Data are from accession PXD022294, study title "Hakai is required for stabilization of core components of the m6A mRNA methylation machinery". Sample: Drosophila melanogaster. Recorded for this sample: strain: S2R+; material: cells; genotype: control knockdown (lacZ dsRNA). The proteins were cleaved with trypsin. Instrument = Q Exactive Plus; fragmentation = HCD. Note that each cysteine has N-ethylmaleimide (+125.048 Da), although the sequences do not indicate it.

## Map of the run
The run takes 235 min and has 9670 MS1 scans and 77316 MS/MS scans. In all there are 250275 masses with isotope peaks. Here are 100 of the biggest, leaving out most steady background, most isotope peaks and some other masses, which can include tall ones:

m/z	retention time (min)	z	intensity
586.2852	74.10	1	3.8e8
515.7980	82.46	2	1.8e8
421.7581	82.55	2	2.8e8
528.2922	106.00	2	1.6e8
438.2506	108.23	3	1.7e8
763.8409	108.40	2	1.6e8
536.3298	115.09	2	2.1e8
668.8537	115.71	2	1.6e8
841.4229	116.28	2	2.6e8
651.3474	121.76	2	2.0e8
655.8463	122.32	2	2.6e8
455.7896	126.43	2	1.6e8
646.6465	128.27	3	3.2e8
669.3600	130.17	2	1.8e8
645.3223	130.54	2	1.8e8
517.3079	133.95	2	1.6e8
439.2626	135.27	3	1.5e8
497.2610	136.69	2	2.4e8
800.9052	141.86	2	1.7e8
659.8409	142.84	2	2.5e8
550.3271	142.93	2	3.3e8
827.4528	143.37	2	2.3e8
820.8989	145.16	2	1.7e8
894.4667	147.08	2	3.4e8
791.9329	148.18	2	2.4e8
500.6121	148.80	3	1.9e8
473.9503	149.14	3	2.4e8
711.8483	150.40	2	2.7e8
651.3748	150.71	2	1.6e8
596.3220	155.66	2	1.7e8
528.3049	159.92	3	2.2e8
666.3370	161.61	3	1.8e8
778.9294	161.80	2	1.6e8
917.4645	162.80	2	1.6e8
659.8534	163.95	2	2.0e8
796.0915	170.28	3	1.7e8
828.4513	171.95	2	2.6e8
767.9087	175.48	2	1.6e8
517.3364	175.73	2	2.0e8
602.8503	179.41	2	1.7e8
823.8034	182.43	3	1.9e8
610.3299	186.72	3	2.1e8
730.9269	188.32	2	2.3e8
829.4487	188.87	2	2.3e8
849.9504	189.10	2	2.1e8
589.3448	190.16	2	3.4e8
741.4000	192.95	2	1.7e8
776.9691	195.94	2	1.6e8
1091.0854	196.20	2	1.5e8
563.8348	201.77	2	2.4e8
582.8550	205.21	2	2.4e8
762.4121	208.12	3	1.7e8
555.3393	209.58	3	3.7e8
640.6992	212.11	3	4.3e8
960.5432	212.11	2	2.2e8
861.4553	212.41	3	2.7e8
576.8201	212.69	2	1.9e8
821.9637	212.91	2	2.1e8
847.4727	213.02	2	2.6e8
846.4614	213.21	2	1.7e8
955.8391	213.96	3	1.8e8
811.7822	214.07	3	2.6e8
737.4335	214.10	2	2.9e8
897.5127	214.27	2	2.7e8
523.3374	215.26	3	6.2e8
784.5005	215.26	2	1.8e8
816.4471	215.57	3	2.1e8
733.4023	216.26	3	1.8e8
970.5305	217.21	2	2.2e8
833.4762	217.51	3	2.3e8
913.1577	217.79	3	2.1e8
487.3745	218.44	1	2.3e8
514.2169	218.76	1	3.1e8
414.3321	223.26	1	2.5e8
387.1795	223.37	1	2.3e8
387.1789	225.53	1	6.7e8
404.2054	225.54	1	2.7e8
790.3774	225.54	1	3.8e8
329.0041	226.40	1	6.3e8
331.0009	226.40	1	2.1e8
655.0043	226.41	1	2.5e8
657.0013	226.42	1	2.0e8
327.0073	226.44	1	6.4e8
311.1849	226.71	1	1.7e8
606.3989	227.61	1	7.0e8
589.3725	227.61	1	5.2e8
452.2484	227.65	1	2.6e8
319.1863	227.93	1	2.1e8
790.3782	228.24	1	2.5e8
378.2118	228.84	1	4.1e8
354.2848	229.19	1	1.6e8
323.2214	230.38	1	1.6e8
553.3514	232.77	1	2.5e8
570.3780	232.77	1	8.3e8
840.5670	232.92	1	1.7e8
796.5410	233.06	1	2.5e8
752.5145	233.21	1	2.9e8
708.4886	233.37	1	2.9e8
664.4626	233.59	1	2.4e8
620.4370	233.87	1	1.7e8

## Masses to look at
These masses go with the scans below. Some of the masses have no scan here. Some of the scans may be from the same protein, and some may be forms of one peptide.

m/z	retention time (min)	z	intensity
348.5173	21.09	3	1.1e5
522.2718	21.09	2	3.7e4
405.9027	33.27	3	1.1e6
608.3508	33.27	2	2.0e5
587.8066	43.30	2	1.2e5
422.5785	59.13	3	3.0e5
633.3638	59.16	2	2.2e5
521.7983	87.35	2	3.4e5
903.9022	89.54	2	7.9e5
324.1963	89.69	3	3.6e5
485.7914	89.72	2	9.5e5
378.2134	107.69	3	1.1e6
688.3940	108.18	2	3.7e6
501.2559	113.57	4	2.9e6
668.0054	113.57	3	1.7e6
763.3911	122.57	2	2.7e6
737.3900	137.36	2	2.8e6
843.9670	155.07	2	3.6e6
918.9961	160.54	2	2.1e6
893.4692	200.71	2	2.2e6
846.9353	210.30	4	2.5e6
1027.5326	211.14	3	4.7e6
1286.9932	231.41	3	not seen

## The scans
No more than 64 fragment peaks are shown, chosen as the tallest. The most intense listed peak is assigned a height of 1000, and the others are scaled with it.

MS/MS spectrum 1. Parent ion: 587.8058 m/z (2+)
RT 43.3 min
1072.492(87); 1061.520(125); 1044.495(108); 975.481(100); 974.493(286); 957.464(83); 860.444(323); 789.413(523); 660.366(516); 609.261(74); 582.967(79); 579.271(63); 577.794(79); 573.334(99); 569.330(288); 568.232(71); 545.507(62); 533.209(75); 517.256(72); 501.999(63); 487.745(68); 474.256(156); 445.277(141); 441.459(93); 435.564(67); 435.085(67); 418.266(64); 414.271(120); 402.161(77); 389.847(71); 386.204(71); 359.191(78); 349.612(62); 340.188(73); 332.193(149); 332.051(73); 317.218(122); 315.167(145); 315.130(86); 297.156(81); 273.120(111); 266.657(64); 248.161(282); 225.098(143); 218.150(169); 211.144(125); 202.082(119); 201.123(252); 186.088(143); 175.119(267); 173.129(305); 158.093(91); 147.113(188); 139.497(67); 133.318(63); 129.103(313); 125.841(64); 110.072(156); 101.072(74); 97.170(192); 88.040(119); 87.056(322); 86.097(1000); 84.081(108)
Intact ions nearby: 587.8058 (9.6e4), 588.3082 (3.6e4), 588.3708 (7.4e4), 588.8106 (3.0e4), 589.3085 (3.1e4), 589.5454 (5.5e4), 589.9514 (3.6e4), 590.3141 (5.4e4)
Candidate peptides: {"LSNAESQINAK": 0.99}
Labelled peaks:
immonium K-NH3	84.081
immonium L/I	86.097
immonium N	87.056
immonium Q	101.072
y1-H2O	129.103
y1	147.113
int NA-CO	158.093
a2	173.129
int NA	186.088
b2	201.123
int SN	202.082
y2	218.150
int SNA	273.120
b3-H2O	297.156
int NAE	315.130
b3	315.167
y3	332.193
b4	386.204
int SNAE	402.161
y4	445.277
y9^2+	487.745
y5	573.334
y6	660.366
y7	789.413
y8	860.444
b9	957.464
y9	974.493
y10-NH3	1044.495
y10	1061.520

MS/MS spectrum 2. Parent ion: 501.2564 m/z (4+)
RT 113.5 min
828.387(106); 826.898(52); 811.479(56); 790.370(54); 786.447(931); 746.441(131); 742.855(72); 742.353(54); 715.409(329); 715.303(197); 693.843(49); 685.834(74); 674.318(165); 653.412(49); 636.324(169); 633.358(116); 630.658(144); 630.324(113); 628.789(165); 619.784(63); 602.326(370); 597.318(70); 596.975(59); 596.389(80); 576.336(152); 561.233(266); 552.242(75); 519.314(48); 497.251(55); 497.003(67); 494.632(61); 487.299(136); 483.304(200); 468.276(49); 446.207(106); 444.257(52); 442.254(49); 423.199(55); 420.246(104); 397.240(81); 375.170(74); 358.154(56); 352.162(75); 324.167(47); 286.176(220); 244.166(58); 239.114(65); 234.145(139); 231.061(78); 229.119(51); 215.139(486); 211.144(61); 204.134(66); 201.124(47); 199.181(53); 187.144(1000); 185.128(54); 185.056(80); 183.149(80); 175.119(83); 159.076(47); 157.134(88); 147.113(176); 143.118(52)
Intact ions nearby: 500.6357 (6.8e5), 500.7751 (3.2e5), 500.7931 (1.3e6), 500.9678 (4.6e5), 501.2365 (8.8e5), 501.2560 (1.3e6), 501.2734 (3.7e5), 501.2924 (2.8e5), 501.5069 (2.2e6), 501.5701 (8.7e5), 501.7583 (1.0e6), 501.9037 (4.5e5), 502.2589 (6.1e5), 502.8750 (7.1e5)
Candidate peptides: {"(ac)-ATHAEKEFYHLNVSVSK": 0.99}
Labelled peaks:
y1	147.113
y2	234.145
a3	324.167
b3	352.162
y4	420.246
b4	423.199
y8^2+	442.254
precursor-NH3^4+	497.003
precursor-NH3^4+ iso1	497.251
y5	519.314
b5	552.242
y10^2+	597.318
b10-H2O^2+	619.784
b10^2+	628.789
y16^3+	630.324
y16^3+ iso1	630.658
y6	633.358
b12^2+	742.353
b12^2+ iso1	742.855
y7	746.441
Probable co-eluting peptide: DDERAQLLDACK (3+, m/z 501.24): b2 231.061, y2 375.170, y3 446.207, y4 561.233, y5 674.318, b6 715.303, b7 828.387

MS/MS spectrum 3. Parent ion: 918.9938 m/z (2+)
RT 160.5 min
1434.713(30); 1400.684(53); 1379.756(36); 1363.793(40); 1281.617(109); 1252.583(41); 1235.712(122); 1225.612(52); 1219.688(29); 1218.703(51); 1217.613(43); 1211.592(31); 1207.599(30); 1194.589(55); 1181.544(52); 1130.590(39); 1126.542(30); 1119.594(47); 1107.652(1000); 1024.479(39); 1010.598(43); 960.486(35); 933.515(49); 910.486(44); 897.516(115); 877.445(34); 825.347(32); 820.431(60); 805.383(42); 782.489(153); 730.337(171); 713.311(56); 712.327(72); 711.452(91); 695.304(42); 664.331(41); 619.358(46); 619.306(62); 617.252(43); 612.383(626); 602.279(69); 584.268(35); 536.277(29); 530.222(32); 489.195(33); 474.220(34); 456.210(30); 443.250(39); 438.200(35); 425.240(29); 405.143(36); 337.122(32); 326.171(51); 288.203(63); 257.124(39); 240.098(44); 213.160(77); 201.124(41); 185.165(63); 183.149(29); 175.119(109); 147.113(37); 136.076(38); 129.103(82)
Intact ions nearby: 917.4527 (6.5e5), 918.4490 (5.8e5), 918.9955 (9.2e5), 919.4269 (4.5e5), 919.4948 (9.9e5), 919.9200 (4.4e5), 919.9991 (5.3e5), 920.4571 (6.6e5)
Candidate peptides: {"LSGSEQQPLDAVPNIIR": 0.99}
Labelled peaks:
y1	175.119
b2	201.124
int QQ	257.124
y2	288.203
int PLD	326.171
b5-H2O	456.210
b5	474.220
b6-H2O	584.268
b6	602.279
y5	612.383
y6	711.452
b7-H2O	712.327
b7-NH3	713.311
b7	730.337
y7	782.489
y8	897.516
precursor-NH3^2+	910.486
y9	1010.598
y10	1107.652
b11	1126.542
b12-H2O	1207.599
b12	1225.612
y11	1235.712
Probable co-eluting peptide: VLETLSGLM(ox)NVQEM(ox)IK (2+, m/z 918.97): y1 147.113, b2 213.160, b4 443.250, y4 536.277, y5 664.331, y7 877.445, y8 1024.479, y10 1194.589, y11 1281.617

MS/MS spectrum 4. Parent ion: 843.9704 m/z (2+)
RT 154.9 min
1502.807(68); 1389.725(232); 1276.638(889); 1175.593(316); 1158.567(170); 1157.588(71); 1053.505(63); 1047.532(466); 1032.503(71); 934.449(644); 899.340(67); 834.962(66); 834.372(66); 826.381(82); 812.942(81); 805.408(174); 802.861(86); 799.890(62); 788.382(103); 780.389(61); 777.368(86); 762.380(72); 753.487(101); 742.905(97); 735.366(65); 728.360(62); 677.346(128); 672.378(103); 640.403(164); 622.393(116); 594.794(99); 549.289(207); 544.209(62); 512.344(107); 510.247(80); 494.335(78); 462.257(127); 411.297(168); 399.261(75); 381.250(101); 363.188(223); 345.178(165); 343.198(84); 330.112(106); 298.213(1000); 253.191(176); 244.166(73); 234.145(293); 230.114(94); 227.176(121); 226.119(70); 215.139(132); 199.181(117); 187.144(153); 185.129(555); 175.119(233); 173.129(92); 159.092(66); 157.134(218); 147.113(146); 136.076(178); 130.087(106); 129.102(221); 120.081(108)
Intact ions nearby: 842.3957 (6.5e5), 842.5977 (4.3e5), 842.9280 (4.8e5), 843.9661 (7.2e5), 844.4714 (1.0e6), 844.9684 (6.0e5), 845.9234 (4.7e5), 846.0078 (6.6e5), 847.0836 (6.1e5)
Candidate peptides: {"ALLLTQIEQQSVESK": 0.99}
Labelled peaks:
y1-H2O	129.102
y1-NH3	130.087
y1	147.113
a2	157.134
b2	185.129
int LT-CO	187.144
int LL-CO	199.181
int LT	215.139
int LL	227.176
int TQ	230.114
y2	234.145
b3	298.213
int LTQ	343.198
y3-H2O	345.178
y3	363.188
b4	411.297
y4	462.257
b5-H2O	494.335
b5	512.344
y5	549.289
b6-H2O	622.393
b6	640.403
y6	677.346
y13-H2O^2+	742.905
b7	753.487
y7-NH3	788.382
y7	805.408
precursor-H2O^2+	834.962
y8	934.449
y9	1047.532
y10-H2O	1157.588
y10-NH3	1158.567
y10	1175.593
y11	1276.638
y12	1389.725
y13	1502.807

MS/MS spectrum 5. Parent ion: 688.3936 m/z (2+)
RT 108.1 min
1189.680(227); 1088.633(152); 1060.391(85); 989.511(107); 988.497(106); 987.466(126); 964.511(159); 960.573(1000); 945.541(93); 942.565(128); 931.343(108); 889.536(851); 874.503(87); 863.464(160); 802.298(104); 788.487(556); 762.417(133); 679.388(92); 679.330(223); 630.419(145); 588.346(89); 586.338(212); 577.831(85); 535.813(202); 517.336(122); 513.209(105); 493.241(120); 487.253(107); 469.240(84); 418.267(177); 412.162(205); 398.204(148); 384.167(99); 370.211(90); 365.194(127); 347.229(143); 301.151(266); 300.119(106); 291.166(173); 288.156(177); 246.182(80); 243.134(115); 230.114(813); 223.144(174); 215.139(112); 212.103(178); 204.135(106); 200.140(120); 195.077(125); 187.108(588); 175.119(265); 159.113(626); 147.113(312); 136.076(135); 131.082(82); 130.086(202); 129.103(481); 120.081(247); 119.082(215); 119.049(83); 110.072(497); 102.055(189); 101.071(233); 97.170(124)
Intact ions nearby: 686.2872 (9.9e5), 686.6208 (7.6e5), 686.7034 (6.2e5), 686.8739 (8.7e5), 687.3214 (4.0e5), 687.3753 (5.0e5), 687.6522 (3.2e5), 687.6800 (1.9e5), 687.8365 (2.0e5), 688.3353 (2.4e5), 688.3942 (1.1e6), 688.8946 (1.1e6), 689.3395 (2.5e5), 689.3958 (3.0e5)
Candidate peptides: {"SVTQATGTLVATVK": 0.99}
Labelled peaks:
immonium Q	101.071
y1-H2O	129.103
y1-NH3	130.086
y1	147.113
a2	159.113
b2	187.108
int TQ-H2O	212.103
int TL	215.139
int TQ	230.114
y2	246.182
b3	288.156
int TQA	301.151
y3	347.229
b4-H2O	398.204
y4	418.267
b5-H2O	469.240
b5	487.253
y5	517.336
y11-H2O^2+	535.813
y12-H2O^2+	586.338
y6	630.419
precursor-H2O^2+	679.388
y8	788.487
y9	889.536
y10-H2O	942.565
y10	960.573
y11	1088.633
y12	1189.680

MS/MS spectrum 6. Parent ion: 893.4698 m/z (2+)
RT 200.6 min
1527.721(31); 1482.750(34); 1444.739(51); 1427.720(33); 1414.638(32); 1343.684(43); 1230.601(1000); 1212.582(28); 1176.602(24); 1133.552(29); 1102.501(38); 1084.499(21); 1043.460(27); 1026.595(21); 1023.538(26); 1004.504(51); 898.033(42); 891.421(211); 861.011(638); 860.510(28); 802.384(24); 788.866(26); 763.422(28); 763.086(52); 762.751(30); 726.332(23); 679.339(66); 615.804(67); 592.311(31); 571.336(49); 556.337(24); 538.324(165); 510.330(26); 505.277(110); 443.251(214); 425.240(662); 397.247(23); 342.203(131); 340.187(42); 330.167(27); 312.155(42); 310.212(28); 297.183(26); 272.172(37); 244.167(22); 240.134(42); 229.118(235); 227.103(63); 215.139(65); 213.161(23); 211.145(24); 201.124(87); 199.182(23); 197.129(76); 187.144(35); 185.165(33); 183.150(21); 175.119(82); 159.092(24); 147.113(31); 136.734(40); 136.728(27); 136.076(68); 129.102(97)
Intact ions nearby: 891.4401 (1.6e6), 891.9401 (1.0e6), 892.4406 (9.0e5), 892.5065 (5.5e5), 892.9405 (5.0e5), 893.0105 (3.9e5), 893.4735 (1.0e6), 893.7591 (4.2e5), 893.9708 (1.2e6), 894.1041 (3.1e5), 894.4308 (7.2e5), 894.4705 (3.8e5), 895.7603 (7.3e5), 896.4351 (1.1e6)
Candidate peptides: {"DLITIPELPDSSPNFK": 0.99}
Labelled peaks:
y1-H2O	129.102
y1	147.113
int IP-CO	183.150
int IT-CO	187.144
int IT-H2O	197.129
a2	201.124
int IP	211.145
int IT	215.139
int PE	227.103
b2	229.118
int IPE	340.187
b3	342.203
b4-H2O	425.240
b4	443.251
y4	505.277
b5-H2O	538.324
b5	556.337
y5	592.311
y11^2+	615.804
y6	679.339
y8	891.421
y9	1004.504
y10	1133.552
y11-H2O	1212.582
y11	1230.601
y12	1343.684
y13	1444.739

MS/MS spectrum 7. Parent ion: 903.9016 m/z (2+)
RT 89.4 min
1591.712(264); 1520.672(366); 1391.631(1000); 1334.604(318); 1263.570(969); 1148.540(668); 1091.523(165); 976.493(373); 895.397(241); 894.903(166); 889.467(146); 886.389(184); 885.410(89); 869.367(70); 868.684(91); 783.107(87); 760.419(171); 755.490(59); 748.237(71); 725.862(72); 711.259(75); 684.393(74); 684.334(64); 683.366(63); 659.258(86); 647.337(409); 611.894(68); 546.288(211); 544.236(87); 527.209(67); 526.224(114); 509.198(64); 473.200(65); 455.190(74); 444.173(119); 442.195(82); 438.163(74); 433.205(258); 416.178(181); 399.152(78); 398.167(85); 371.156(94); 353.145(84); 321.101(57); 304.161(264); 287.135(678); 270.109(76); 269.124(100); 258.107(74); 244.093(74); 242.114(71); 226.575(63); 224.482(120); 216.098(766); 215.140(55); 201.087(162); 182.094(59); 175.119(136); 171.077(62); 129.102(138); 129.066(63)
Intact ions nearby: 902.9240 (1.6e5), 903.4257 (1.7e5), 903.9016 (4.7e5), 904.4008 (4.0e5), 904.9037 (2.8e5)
Candidate peptides: {"TNAEGADGDSELTLEER": 0.99}
Labelled peaks:
int GA	129.066
y1	175.119
int AE	201.087
int LT	215.140
b2	216.098
int GAD	244.093
int AEG	258.107
b3-H2O	269.124
b3-NH3	270.109
b3	287.135
y2	304.161
b4-H2O	398.167
b4-NH3	399.152
b4	416.178
y3	433.205
b5-H2O	455.190
b5	473.200
b6-H2O	526.224
b6-NH3	527.209
b6	544.236
y4	546.288
y5	647.337
b7	659.258
y6	760.419
y7	889.467
precursor-H2O^2+	894.903
precursor-NH3^2+	895.397
y8	976.493
y9	1091.523
y10	1148.540
y11	1263.570
y12	1334.604
y13	1391.631
y14	1520.672
y15	1591.712

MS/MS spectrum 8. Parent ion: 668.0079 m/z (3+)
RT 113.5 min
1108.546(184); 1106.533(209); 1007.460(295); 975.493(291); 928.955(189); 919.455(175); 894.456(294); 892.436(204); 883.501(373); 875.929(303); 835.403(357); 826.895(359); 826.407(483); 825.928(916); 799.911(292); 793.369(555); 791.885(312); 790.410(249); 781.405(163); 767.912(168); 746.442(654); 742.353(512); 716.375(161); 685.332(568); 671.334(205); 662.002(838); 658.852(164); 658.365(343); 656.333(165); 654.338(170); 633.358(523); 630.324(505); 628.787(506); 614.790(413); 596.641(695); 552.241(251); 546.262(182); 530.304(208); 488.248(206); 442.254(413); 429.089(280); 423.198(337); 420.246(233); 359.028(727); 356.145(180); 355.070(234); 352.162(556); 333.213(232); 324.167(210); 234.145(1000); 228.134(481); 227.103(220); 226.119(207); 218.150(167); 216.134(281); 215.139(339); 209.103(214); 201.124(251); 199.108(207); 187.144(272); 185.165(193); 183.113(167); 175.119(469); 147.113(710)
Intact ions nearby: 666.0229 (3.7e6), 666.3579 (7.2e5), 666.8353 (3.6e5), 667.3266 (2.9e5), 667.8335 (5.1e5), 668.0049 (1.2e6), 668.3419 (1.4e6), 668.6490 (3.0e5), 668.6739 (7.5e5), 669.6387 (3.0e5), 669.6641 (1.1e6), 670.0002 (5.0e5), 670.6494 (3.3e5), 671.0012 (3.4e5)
The same neutral mass as scan 2, at another charge and at about the same time. Recurring here: that scan's b12^2+, y1, y2, y4, y6, y7, y8^2+ and y16^3+.
Candidate peptides: {"(ac)-ATHAEKEFYHLNVSVSK": 0.99}
Labelled peaks:
y1	147.113
int HA	209.103
y2-H2O	216.134
int LN	228.134
y2	234.145
a3	324.167
y3	333.213
b3	352.162
y4	420.246
b4	423.198
y8^2+	442.254
b5	552.241
y15^3+	596.641
b10^2+	628.787
y16^3+	630.324
y6	633.358
precursor-H2O^3+	662.002
b11^2+	685.332
b12^2+	742.353
y7	746.442
y13-H2O^2+	781.405
y13^2+	790.410
b13^2+	791.885
y14^2+	825.928
b14-NH3^2+	826.895
b14^2+	835.403
b15-H2O^2+	875.929
y8	883.501
y15^2+	894.456
b16-H2O^2+	919.455

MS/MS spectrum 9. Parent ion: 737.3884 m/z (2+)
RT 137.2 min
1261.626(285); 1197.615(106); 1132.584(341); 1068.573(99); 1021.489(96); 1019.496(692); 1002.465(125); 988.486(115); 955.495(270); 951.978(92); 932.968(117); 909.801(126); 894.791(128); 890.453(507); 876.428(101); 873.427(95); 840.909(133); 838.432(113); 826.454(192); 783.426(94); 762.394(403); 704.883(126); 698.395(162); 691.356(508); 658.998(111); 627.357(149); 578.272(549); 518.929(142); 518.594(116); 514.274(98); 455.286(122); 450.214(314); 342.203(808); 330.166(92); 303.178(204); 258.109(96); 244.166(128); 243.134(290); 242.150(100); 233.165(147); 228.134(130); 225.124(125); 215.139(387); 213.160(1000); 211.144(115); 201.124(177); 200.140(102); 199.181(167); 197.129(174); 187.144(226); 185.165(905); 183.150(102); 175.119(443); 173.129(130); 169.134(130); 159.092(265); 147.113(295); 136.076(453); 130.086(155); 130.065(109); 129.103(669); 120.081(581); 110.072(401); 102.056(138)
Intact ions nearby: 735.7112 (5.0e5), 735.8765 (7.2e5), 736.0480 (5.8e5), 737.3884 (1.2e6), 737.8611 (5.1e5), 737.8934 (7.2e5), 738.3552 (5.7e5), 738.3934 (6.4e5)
Candidate peptides: {"VLEIEQALQM(ox)QR": 0.99}
Labelled peaks:
immonium E	102.056
y1	175.119
a2	185.165
b2	213.160
int LE-CO	215.139
int LE-H2O	225.124
int LQ	242.150
int LE	243.134
int EQ	258.109
y2	303.178
b3	342.203
y3	450.214
b4	455.286
y4-CH4SO	514.274
y4	578.272
y5-CH4SO	627.357
y5	691.356
y6-CH4SO	698.395
y6	762.394
b7	783.426
y7-CH4SO	826.454
y7-NH3	873.427
y7	890.453
y8-CH4SO	955.495
y8-NH3	1002.465
y8	1019.496
y9	1132.584
y10	1261.626

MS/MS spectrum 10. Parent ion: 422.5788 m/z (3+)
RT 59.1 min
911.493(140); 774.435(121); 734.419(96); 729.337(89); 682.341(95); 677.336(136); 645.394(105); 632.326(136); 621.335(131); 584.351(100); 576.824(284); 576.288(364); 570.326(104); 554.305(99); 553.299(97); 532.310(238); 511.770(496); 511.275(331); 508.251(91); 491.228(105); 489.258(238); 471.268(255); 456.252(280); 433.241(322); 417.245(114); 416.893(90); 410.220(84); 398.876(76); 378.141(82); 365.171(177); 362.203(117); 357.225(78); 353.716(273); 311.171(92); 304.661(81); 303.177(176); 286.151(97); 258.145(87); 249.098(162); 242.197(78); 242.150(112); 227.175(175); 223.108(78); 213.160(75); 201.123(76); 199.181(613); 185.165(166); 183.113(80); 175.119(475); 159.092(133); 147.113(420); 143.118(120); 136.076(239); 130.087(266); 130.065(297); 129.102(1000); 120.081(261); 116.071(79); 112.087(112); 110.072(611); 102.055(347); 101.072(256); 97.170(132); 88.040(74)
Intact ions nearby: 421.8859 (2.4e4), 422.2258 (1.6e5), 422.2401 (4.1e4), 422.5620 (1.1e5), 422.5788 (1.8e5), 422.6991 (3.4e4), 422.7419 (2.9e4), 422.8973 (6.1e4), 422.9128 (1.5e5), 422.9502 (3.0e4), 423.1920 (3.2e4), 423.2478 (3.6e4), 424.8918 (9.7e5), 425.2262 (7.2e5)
Candidate peptides: {"LLQHEIVASQK": 0.99}
Labelled peaks:
immonium Q	101.072
immonium E	102.055
immonium H	110.072
y1-H2O	129.102
y1-NH3	130.087
y1	147.113
int IV-CO	185.165
a2	199.181
int IV	213.160
b2	227.175
int LQ	242.150
y2-NH3	258.145
b5^2+	311.171
y3	362.203
b7^2+	417.245
y4	433.241
y8^2+	456.252
int LQHE	508.251
y9-H2O^2+	511.275
y9-NH3^2+	511.770
y5	532.310
y10^2+	576.824
b5	621.335
y6	645.394
b6	734.419
y7	774.435
y8	911.493

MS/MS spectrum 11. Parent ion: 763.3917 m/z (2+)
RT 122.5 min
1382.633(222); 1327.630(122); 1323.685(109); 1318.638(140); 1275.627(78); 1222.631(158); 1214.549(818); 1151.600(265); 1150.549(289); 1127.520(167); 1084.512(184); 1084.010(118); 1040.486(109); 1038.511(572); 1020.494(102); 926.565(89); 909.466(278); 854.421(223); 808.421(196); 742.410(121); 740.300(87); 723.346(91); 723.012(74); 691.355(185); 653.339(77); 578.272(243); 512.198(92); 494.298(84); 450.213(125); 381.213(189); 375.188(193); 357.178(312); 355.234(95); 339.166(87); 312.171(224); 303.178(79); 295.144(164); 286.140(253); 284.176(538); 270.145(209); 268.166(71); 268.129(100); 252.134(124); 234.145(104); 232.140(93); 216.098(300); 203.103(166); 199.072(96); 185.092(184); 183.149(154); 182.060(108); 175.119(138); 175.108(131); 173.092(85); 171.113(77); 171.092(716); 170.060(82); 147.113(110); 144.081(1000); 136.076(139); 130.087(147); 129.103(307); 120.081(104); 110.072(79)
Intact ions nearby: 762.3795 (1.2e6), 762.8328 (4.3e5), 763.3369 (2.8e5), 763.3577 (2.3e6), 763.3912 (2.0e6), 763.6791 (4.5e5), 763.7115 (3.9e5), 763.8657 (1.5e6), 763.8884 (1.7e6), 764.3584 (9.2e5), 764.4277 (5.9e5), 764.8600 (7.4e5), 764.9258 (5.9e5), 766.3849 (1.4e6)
Candidate peptides: {"TTTAIETGQEIFSK": 0.99}
Labelled peaks:
immonium F	120.081
y1-H2O	129.103
y1-NH3	130.087
y1	147.113
a2	175.108
b2-H2O	185.092
b2	203.103
y2	234.145
b3-H2O	286.140
b4-H2O	357.178
b4	375.188
y3	381.213
y4	494.298
y12-H2O^2+	653.339
y7	808.421
y8	909.466
y9-H2O	1020.494
y9	1038.511
y10	1151.600
y11	1222.631
y12	1323.685

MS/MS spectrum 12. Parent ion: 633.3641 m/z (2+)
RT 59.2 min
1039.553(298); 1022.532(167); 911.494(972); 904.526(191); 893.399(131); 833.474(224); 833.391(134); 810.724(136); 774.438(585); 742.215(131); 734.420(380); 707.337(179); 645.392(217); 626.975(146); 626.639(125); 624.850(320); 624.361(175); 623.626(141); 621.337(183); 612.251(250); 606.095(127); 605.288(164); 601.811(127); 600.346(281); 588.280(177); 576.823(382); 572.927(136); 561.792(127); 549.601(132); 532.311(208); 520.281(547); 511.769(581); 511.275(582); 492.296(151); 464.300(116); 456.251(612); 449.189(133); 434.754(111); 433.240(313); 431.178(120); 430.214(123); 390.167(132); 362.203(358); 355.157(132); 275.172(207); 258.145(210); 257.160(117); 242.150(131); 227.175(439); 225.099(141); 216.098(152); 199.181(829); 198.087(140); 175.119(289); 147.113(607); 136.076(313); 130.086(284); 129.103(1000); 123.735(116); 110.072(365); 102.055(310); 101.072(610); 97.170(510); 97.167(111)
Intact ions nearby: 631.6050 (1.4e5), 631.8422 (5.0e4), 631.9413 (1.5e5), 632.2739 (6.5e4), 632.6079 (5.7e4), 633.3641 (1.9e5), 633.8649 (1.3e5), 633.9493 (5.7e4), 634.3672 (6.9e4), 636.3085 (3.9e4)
The same neutral mass as scan 10, at another charge and at about the same time. Recurring here: scan 10's y3, y4, y5, y6, y7, y8, y8^2+ and y10^2+.
Candidate peptides: {"LLQHEIVASQK": 0.99}
Labelled peaks:
immonium Q	101.072
immonium E	102.055
immonium H	110.072
y1-H2O	129.103
y1-NH3	130.086
y1	147.113
int SQ-H2O	198.087
a2	199.181
int SQ	216.098
b2	227.175
int LQ	242.150
y2-H2O	257.160
y2-NH3	258.145
y2	275.172
y3	362.203
y4	433.240
y8^2+	456.251
a4	464.300
b4	492.296
y9-H2O^2+	511.275
y9-NH3^2+	511.769
y9^2+	520.281
y5	532.311
y10^2+	576.823
b5	621.337
precursor-H2O^2+	624.361
precursor-NH3^2+	624.850
y6	645.392
b6	734.420
y7	774.438
b8	904.526
y8	911.494
y9-NH3	1022.532
y9	1039.553

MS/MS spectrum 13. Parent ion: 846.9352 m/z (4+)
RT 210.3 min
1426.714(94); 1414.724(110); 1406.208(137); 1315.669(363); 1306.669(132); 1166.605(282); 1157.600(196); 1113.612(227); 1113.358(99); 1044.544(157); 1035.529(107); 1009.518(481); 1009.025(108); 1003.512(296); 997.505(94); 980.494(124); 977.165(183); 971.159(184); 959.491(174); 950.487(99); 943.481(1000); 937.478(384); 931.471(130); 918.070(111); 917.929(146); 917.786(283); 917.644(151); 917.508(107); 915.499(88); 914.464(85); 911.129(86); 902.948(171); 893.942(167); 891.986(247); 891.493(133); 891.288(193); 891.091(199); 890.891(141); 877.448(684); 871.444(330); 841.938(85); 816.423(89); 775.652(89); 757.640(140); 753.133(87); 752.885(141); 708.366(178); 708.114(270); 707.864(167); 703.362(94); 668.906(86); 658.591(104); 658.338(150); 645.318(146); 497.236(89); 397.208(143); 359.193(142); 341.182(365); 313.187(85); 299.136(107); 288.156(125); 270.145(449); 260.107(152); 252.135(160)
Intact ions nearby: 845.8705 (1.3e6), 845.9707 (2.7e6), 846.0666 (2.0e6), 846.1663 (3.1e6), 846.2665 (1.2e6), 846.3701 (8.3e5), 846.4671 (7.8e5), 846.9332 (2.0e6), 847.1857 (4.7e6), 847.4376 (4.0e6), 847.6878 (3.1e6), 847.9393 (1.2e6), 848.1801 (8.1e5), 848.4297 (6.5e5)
Candidate peptides: no peptide assigned

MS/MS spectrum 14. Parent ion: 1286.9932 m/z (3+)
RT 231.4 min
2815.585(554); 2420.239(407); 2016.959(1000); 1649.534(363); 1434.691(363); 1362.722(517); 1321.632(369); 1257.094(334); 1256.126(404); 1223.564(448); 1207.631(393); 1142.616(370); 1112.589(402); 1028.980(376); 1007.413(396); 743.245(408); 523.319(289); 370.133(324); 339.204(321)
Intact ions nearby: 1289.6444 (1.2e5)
Candidate peptides: no reliable match

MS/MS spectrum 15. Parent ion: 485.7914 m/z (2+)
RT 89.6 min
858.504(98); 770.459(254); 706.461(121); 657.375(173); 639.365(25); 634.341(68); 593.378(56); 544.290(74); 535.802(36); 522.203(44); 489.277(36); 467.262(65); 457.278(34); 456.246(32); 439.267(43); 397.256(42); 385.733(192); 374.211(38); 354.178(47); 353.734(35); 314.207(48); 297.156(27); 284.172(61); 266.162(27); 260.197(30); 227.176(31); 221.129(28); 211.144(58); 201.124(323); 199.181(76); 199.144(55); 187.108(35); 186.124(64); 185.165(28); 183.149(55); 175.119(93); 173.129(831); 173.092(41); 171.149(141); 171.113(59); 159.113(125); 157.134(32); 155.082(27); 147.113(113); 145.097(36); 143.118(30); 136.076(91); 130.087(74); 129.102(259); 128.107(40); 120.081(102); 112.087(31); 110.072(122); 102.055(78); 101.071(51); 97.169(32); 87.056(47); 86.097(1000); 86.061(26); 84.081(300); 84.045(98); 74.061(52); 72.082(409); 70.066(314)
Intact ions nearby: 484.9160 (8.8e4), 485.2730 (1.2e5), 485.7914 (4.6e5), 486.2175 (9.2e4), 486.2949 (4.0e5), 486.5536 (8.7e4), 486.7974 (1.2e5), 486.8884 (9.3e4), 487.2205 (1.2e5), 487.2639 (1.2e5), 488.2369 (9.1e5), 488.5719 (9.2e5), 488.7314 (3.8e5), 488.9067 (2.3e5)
Candidate peptides: {"SIIIM(ox)IHK": 0.99}
Labelled peaks:
immonium K-NH3	84.081
immonium L/I	86.097
immonium H	110.072
y1-H2O	129.102
y1-NH3	130.087
y1	147.113
a2	173.129
int II-CO	199.181
b2	201.124
int II	227.176
y2-H2O	266.162
y2	284.172
b3	314.207
y6-CH4SO^2+	353.734
int IIM(ox)	374.211
y6^2+	385.733
y3	397.256
y4	544.290
y5-CH4SO	593.378
y5	657.375
y6-CH4SO	706.461
y6	770.459

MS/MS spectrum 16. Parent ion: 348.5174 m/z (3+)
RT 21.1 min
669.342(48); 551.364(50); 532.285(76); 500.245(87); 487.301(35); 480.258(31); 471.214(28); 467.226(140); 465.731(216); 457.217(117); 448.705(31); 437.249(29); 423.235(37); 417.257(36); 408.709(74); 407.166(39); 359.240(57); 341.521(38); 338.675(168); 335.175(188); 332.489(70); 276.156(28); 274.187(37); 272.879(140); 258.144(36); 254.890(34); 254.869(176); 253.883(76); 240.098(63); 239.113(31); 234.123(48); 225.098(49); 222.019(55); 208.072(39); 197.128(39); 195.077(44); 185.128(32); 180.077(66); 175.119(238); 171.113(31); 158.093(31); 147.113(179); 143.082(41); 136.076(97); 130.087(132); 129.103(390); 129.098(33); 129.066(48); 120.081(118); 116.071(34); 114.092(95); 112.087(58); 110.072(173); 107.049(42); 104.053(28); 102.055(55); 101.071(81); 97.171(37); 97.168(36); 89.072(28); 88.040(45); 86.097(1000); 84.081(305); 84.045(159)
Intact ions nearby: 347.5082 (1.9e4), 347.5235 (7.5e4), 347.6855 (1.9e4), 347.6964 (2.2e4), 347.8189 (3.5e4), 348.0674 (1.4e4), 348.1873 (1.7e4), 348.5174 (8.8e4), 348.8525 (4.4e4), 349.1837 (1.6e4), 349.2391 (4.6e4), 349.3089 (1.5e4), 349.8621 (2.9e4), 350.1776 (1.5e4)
Candidate peptides: {"LNFHDKNR": 0.99}
Labelled peaks:
immonium K-NH3	84.081
immonium L/I	86.097
immonium D	88.040
immonium H	110.072
immonium R-NH3	112.087
immonium F	120.081
y1-NH3	158.093
y1	175.119
y5^2+	335.175
y6^2+	408.709
y3	417.257
y7-NH3^2+	457.217
y7^2+	465.731
y4	532.285
y5	669.342

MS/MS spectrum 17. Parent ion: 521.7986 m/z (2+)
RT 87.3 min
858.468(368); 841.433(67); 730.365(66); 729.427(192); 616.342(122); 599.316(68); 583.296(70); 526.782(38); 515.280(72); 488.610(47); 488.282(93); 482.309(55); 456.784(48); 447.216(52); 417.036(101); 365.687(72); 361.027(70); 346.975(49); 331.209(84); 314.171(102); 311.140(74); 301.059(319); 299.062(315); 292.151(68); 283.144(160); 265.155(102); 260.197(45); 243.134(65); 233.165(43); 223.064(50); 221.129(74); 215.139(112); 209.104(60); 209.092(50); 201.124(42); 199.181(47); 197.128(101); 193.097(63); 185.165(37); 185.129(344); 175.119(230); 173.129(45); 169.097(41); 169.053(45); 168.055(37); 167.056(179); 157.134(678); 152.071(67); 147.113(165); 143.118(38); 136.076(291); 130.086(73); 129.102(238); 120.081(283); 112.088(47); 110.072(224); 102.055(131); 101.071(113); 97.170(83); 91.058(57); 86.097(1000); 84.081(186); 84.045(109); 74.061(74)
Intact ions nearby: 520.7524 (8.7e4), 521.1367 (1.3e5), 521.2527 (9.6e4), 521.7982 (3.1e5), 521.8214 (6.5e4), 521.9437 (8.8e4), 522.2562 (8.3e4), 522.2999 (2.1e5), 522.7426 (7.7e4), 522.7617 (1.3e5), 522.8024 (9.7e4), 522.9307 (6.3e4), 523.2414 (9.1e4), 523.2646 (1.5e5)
Candidate peptides: {"ALEIQNNLK": 0.99}
Labelled peaks:
immonium E-H2O	84.045
immonium K-NH3	84.081
immonium L/I	86.097
immonium Q	101.071
immonium E	102.055
y1-H2O	129.102
y1-NH3	130.086
y1	147.113
a2	157.134
b2	185.129
y2	260.197
b3	314.171
y4	488.282
y5-NH3	599.316
y5	616.342
y6	729.427
y7	858.468

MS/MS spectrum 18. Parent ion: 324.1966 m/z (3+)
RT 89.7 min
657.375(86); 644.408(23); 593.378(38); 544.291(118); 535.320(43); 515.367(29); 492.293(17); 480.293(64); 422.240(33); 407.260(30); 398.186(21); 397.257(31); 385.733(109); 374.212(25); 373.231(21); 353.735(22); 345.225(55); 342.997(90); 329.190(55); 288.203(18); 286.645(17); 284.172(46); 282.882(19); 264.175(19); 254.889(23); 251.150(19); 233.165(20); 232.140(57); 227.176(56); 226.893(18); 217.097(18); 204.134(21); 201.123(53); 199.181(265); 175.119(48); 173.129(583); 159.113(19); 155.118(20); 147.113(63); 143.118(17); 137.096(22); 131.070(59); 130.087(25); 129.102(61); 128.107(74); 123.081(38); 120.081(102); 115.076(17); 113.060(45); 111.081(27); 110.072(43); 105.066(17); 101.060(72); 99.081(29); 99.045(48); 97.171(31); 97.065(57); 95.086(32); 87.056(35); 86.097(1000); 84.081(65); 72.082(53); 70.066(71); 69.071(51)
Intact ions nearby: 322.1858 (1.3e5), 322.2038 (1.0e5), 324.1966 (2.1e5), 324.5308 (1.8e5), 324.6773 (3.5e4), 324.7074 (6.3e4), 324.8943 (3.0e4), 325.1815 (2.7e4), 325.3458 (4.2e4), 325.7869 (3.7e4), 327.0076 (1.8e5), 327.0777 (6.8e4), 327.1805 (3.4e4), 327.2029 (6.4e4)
Same neutral mass as scan 15, in a different charge state and at about the same time. Shared peaks include scan 15's b2, y1, y2, y3, y4, y5 and y6^2+.
Candidate peptides: {"SIIIM(ox)IHK": 0.99}
Labelled peaks:
immonium K-NH3	84.081
immonium L/I	86.097
immonium H	110.072
y1-H2O	129.102
y1-NH3	130.087
y1	147.113
a2	173.129
int II-CO	199.181
b2	201.123
int II	227.176
int IH	251.150
y2	284.172
y5^2+	329.190
y6-CH4SO^2+	353.735
int IIM(ox)	374.212
y6^2+	385.733
y3	397.257
int M(ox)IH	398.186
y4-CH4SO	480.293
y4	544.291
y5-CH4SO	593.378
y5	657.375

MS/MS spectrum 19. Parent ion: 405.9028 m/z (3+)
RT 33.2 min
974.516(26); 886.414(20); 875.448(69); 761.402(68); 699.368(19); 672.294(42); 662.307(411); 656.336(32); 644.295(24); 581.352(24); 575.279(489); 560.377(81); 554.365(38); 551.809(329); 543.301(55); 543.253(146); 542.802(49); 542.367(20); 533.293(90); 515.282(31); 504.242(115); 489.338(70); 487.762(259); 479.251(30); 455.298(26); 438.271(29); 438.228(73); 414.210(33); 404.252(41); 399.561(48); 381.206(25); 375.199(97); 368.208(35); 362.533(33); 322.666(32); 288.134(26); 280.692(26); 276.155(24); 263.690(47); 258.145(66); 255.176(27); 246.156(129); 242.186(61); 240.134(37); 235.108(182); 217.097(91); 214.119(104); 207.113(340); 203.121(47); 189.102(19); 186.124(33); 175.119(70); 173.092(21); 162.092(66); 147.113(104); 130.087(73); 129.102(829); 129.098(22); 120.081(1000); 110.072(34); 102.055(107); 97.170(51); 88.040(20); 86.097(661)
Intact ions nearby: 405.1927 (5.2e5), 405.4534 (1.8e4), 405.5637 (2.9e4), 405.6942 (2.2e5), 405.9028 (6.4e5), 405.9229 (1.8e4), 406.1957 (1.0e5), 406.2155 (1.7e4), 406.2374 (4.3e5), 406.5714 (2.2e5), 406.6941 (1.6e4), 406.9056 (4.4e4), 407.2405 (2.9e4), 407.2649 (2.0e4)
Candidate peptides: {"IKVNVEEKEK": 0.99}
Labelled peaks:
immonium L/I	86.097
immonium E	102.055
y1-H2O	129.102
y1-NH3	130.087
y1	147.113
b2	242.186
y2-H2O	258.145
y2	276.155
y5-H2O^2+	322.666
y9^3+	368.208
y6^2+	381.206
y3	404.252
y7^2+	438.228
b4-NH3	438.271
b4	455.298
y8-NH3^2+	479.251
y8^2+	487.762
y4-H2O	515.282
y4	533.293
y9-H2O^2+	542.802
y9-NH3^2+	543.301
y9^2+	551.809
b5	554.365
y6	761.402
y7	875.448
y8	974.516

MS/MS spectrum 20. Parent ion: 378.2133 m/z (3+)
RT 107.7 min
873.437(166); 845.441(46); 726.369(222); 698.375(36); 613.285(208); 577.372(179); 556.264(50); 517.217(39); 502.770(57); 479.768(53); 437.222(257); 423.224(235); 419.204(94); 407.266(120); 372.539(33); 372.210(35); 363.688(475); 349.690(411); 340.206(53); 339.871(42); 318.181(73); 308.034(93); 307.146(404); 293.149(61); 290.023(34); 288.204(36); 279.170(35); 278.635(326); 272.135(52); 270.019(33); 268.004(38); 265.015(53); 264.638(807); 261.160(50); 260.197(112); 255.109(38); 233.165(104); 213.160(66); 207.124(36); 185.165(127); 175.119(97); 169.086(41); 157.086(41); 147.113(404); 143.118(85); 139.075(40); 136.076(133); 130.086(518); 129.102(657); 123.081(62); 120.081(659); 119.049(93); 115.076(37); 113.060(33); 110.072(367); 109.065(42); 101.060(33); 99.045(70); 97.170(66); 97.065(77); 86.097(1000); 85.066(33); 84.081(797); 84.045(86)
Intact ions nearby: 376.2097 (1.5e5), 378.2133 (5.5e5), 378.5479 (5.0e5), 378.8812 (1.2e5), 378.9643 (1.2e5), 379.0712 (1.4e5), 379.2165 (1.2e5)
Candidate peptides: {"DRFHGLFLK": 0.99}
Labelled peaks:
immonium K-NH3	84.081
immonium L/I	86.097
immonium H	110.072
immonium F	120.081
y1-H2O	129.102
y1-NH3	130.086
y1	147.113
int LF-CO	233.165
b2-NH3	255.109
y2	260.197
int LF	261.160
b2	272.135
b4^2+	278.635
b5^2+	307.146
int GLF	318.181
y8^3+	339.871
y8^3+ iso1	340.206
b6^2+	363.688
precursor-H2O^3+	372.210
precursor-NH3^3+	372.539
y3	407.266
b3	419.204
b7^2+	437.222
b4	556.264
y5	577.372
b5	613.285
a6	698.375
b6	726.369
a7	845.441
b7	873.437

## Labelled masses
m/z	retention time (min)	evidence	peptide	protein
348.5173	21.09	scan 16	LNFHDKNR	Hip1
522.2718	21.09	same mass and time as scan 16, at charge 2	LNFHDKNR	Hip1
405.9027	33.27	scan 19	IKVNVEEKEK	Hip1
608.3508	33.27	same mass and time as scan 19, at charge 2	IKVNVEEKEK	Hip1
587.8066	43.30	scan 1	LSNAESQINAK	Hip1
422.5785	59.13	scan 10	LLQHEIVASQK	Hip1
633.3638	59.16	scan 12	LLQHEIVASQK	Hip1
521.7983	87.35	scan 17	ALEIQNNLK	Hip1
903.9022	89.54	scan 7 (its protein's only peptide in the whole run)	TNAEGADGDSELTLEER	SD06668p (Q9VC54) (rests on one peptide)
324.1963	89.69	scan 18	SIIIM(ox)IHK	Hip1
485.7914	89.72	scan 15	SIIIM(ox)IHK	Hip1
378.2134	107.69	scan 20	DRFHGLFLK	Hip1
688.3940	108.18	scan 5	SVTQATGTLVATVK	Hip1
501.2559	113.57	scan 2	(ac)-ATHAEKEFYHLNVSVSK	Hip1
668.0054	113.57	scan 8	(ac)-ATHAEKEFYHLNVSVSK	Hip1
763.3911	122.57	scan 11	TTTAIETGQEIFSK	Hip1
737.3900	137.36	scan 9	VLEIEQALQM(ox)QR	Hip1
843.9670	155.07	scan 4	ALLLTQIEQQSVESK	Hip1
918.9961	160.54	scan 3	LSGSEQQPLDAVPNIIR	Hip1
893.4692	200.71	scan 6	DLITIPELPDSSPNFK	Hip1
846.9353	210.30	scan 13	no label	-
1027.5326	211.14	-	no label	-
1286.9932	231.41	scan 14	no label	-

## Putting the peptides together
- Scans 1, 2, 3, 4, 5, 6, 8, 9, 10, 11, 12, 15, 16, 17, 18, 19 and 20: 14 peptides of Huntingtin interacting protein 1 (Hip1, Q8MQJ8). These scans cover residues 2-18, 34-41, 122-129, 232-240, 256-271, 465-474, 546-556, 572-586, 628-636, 756-772, 819-832, 952-962, 1051-1064 and 1097-1108 of its 1124 residues.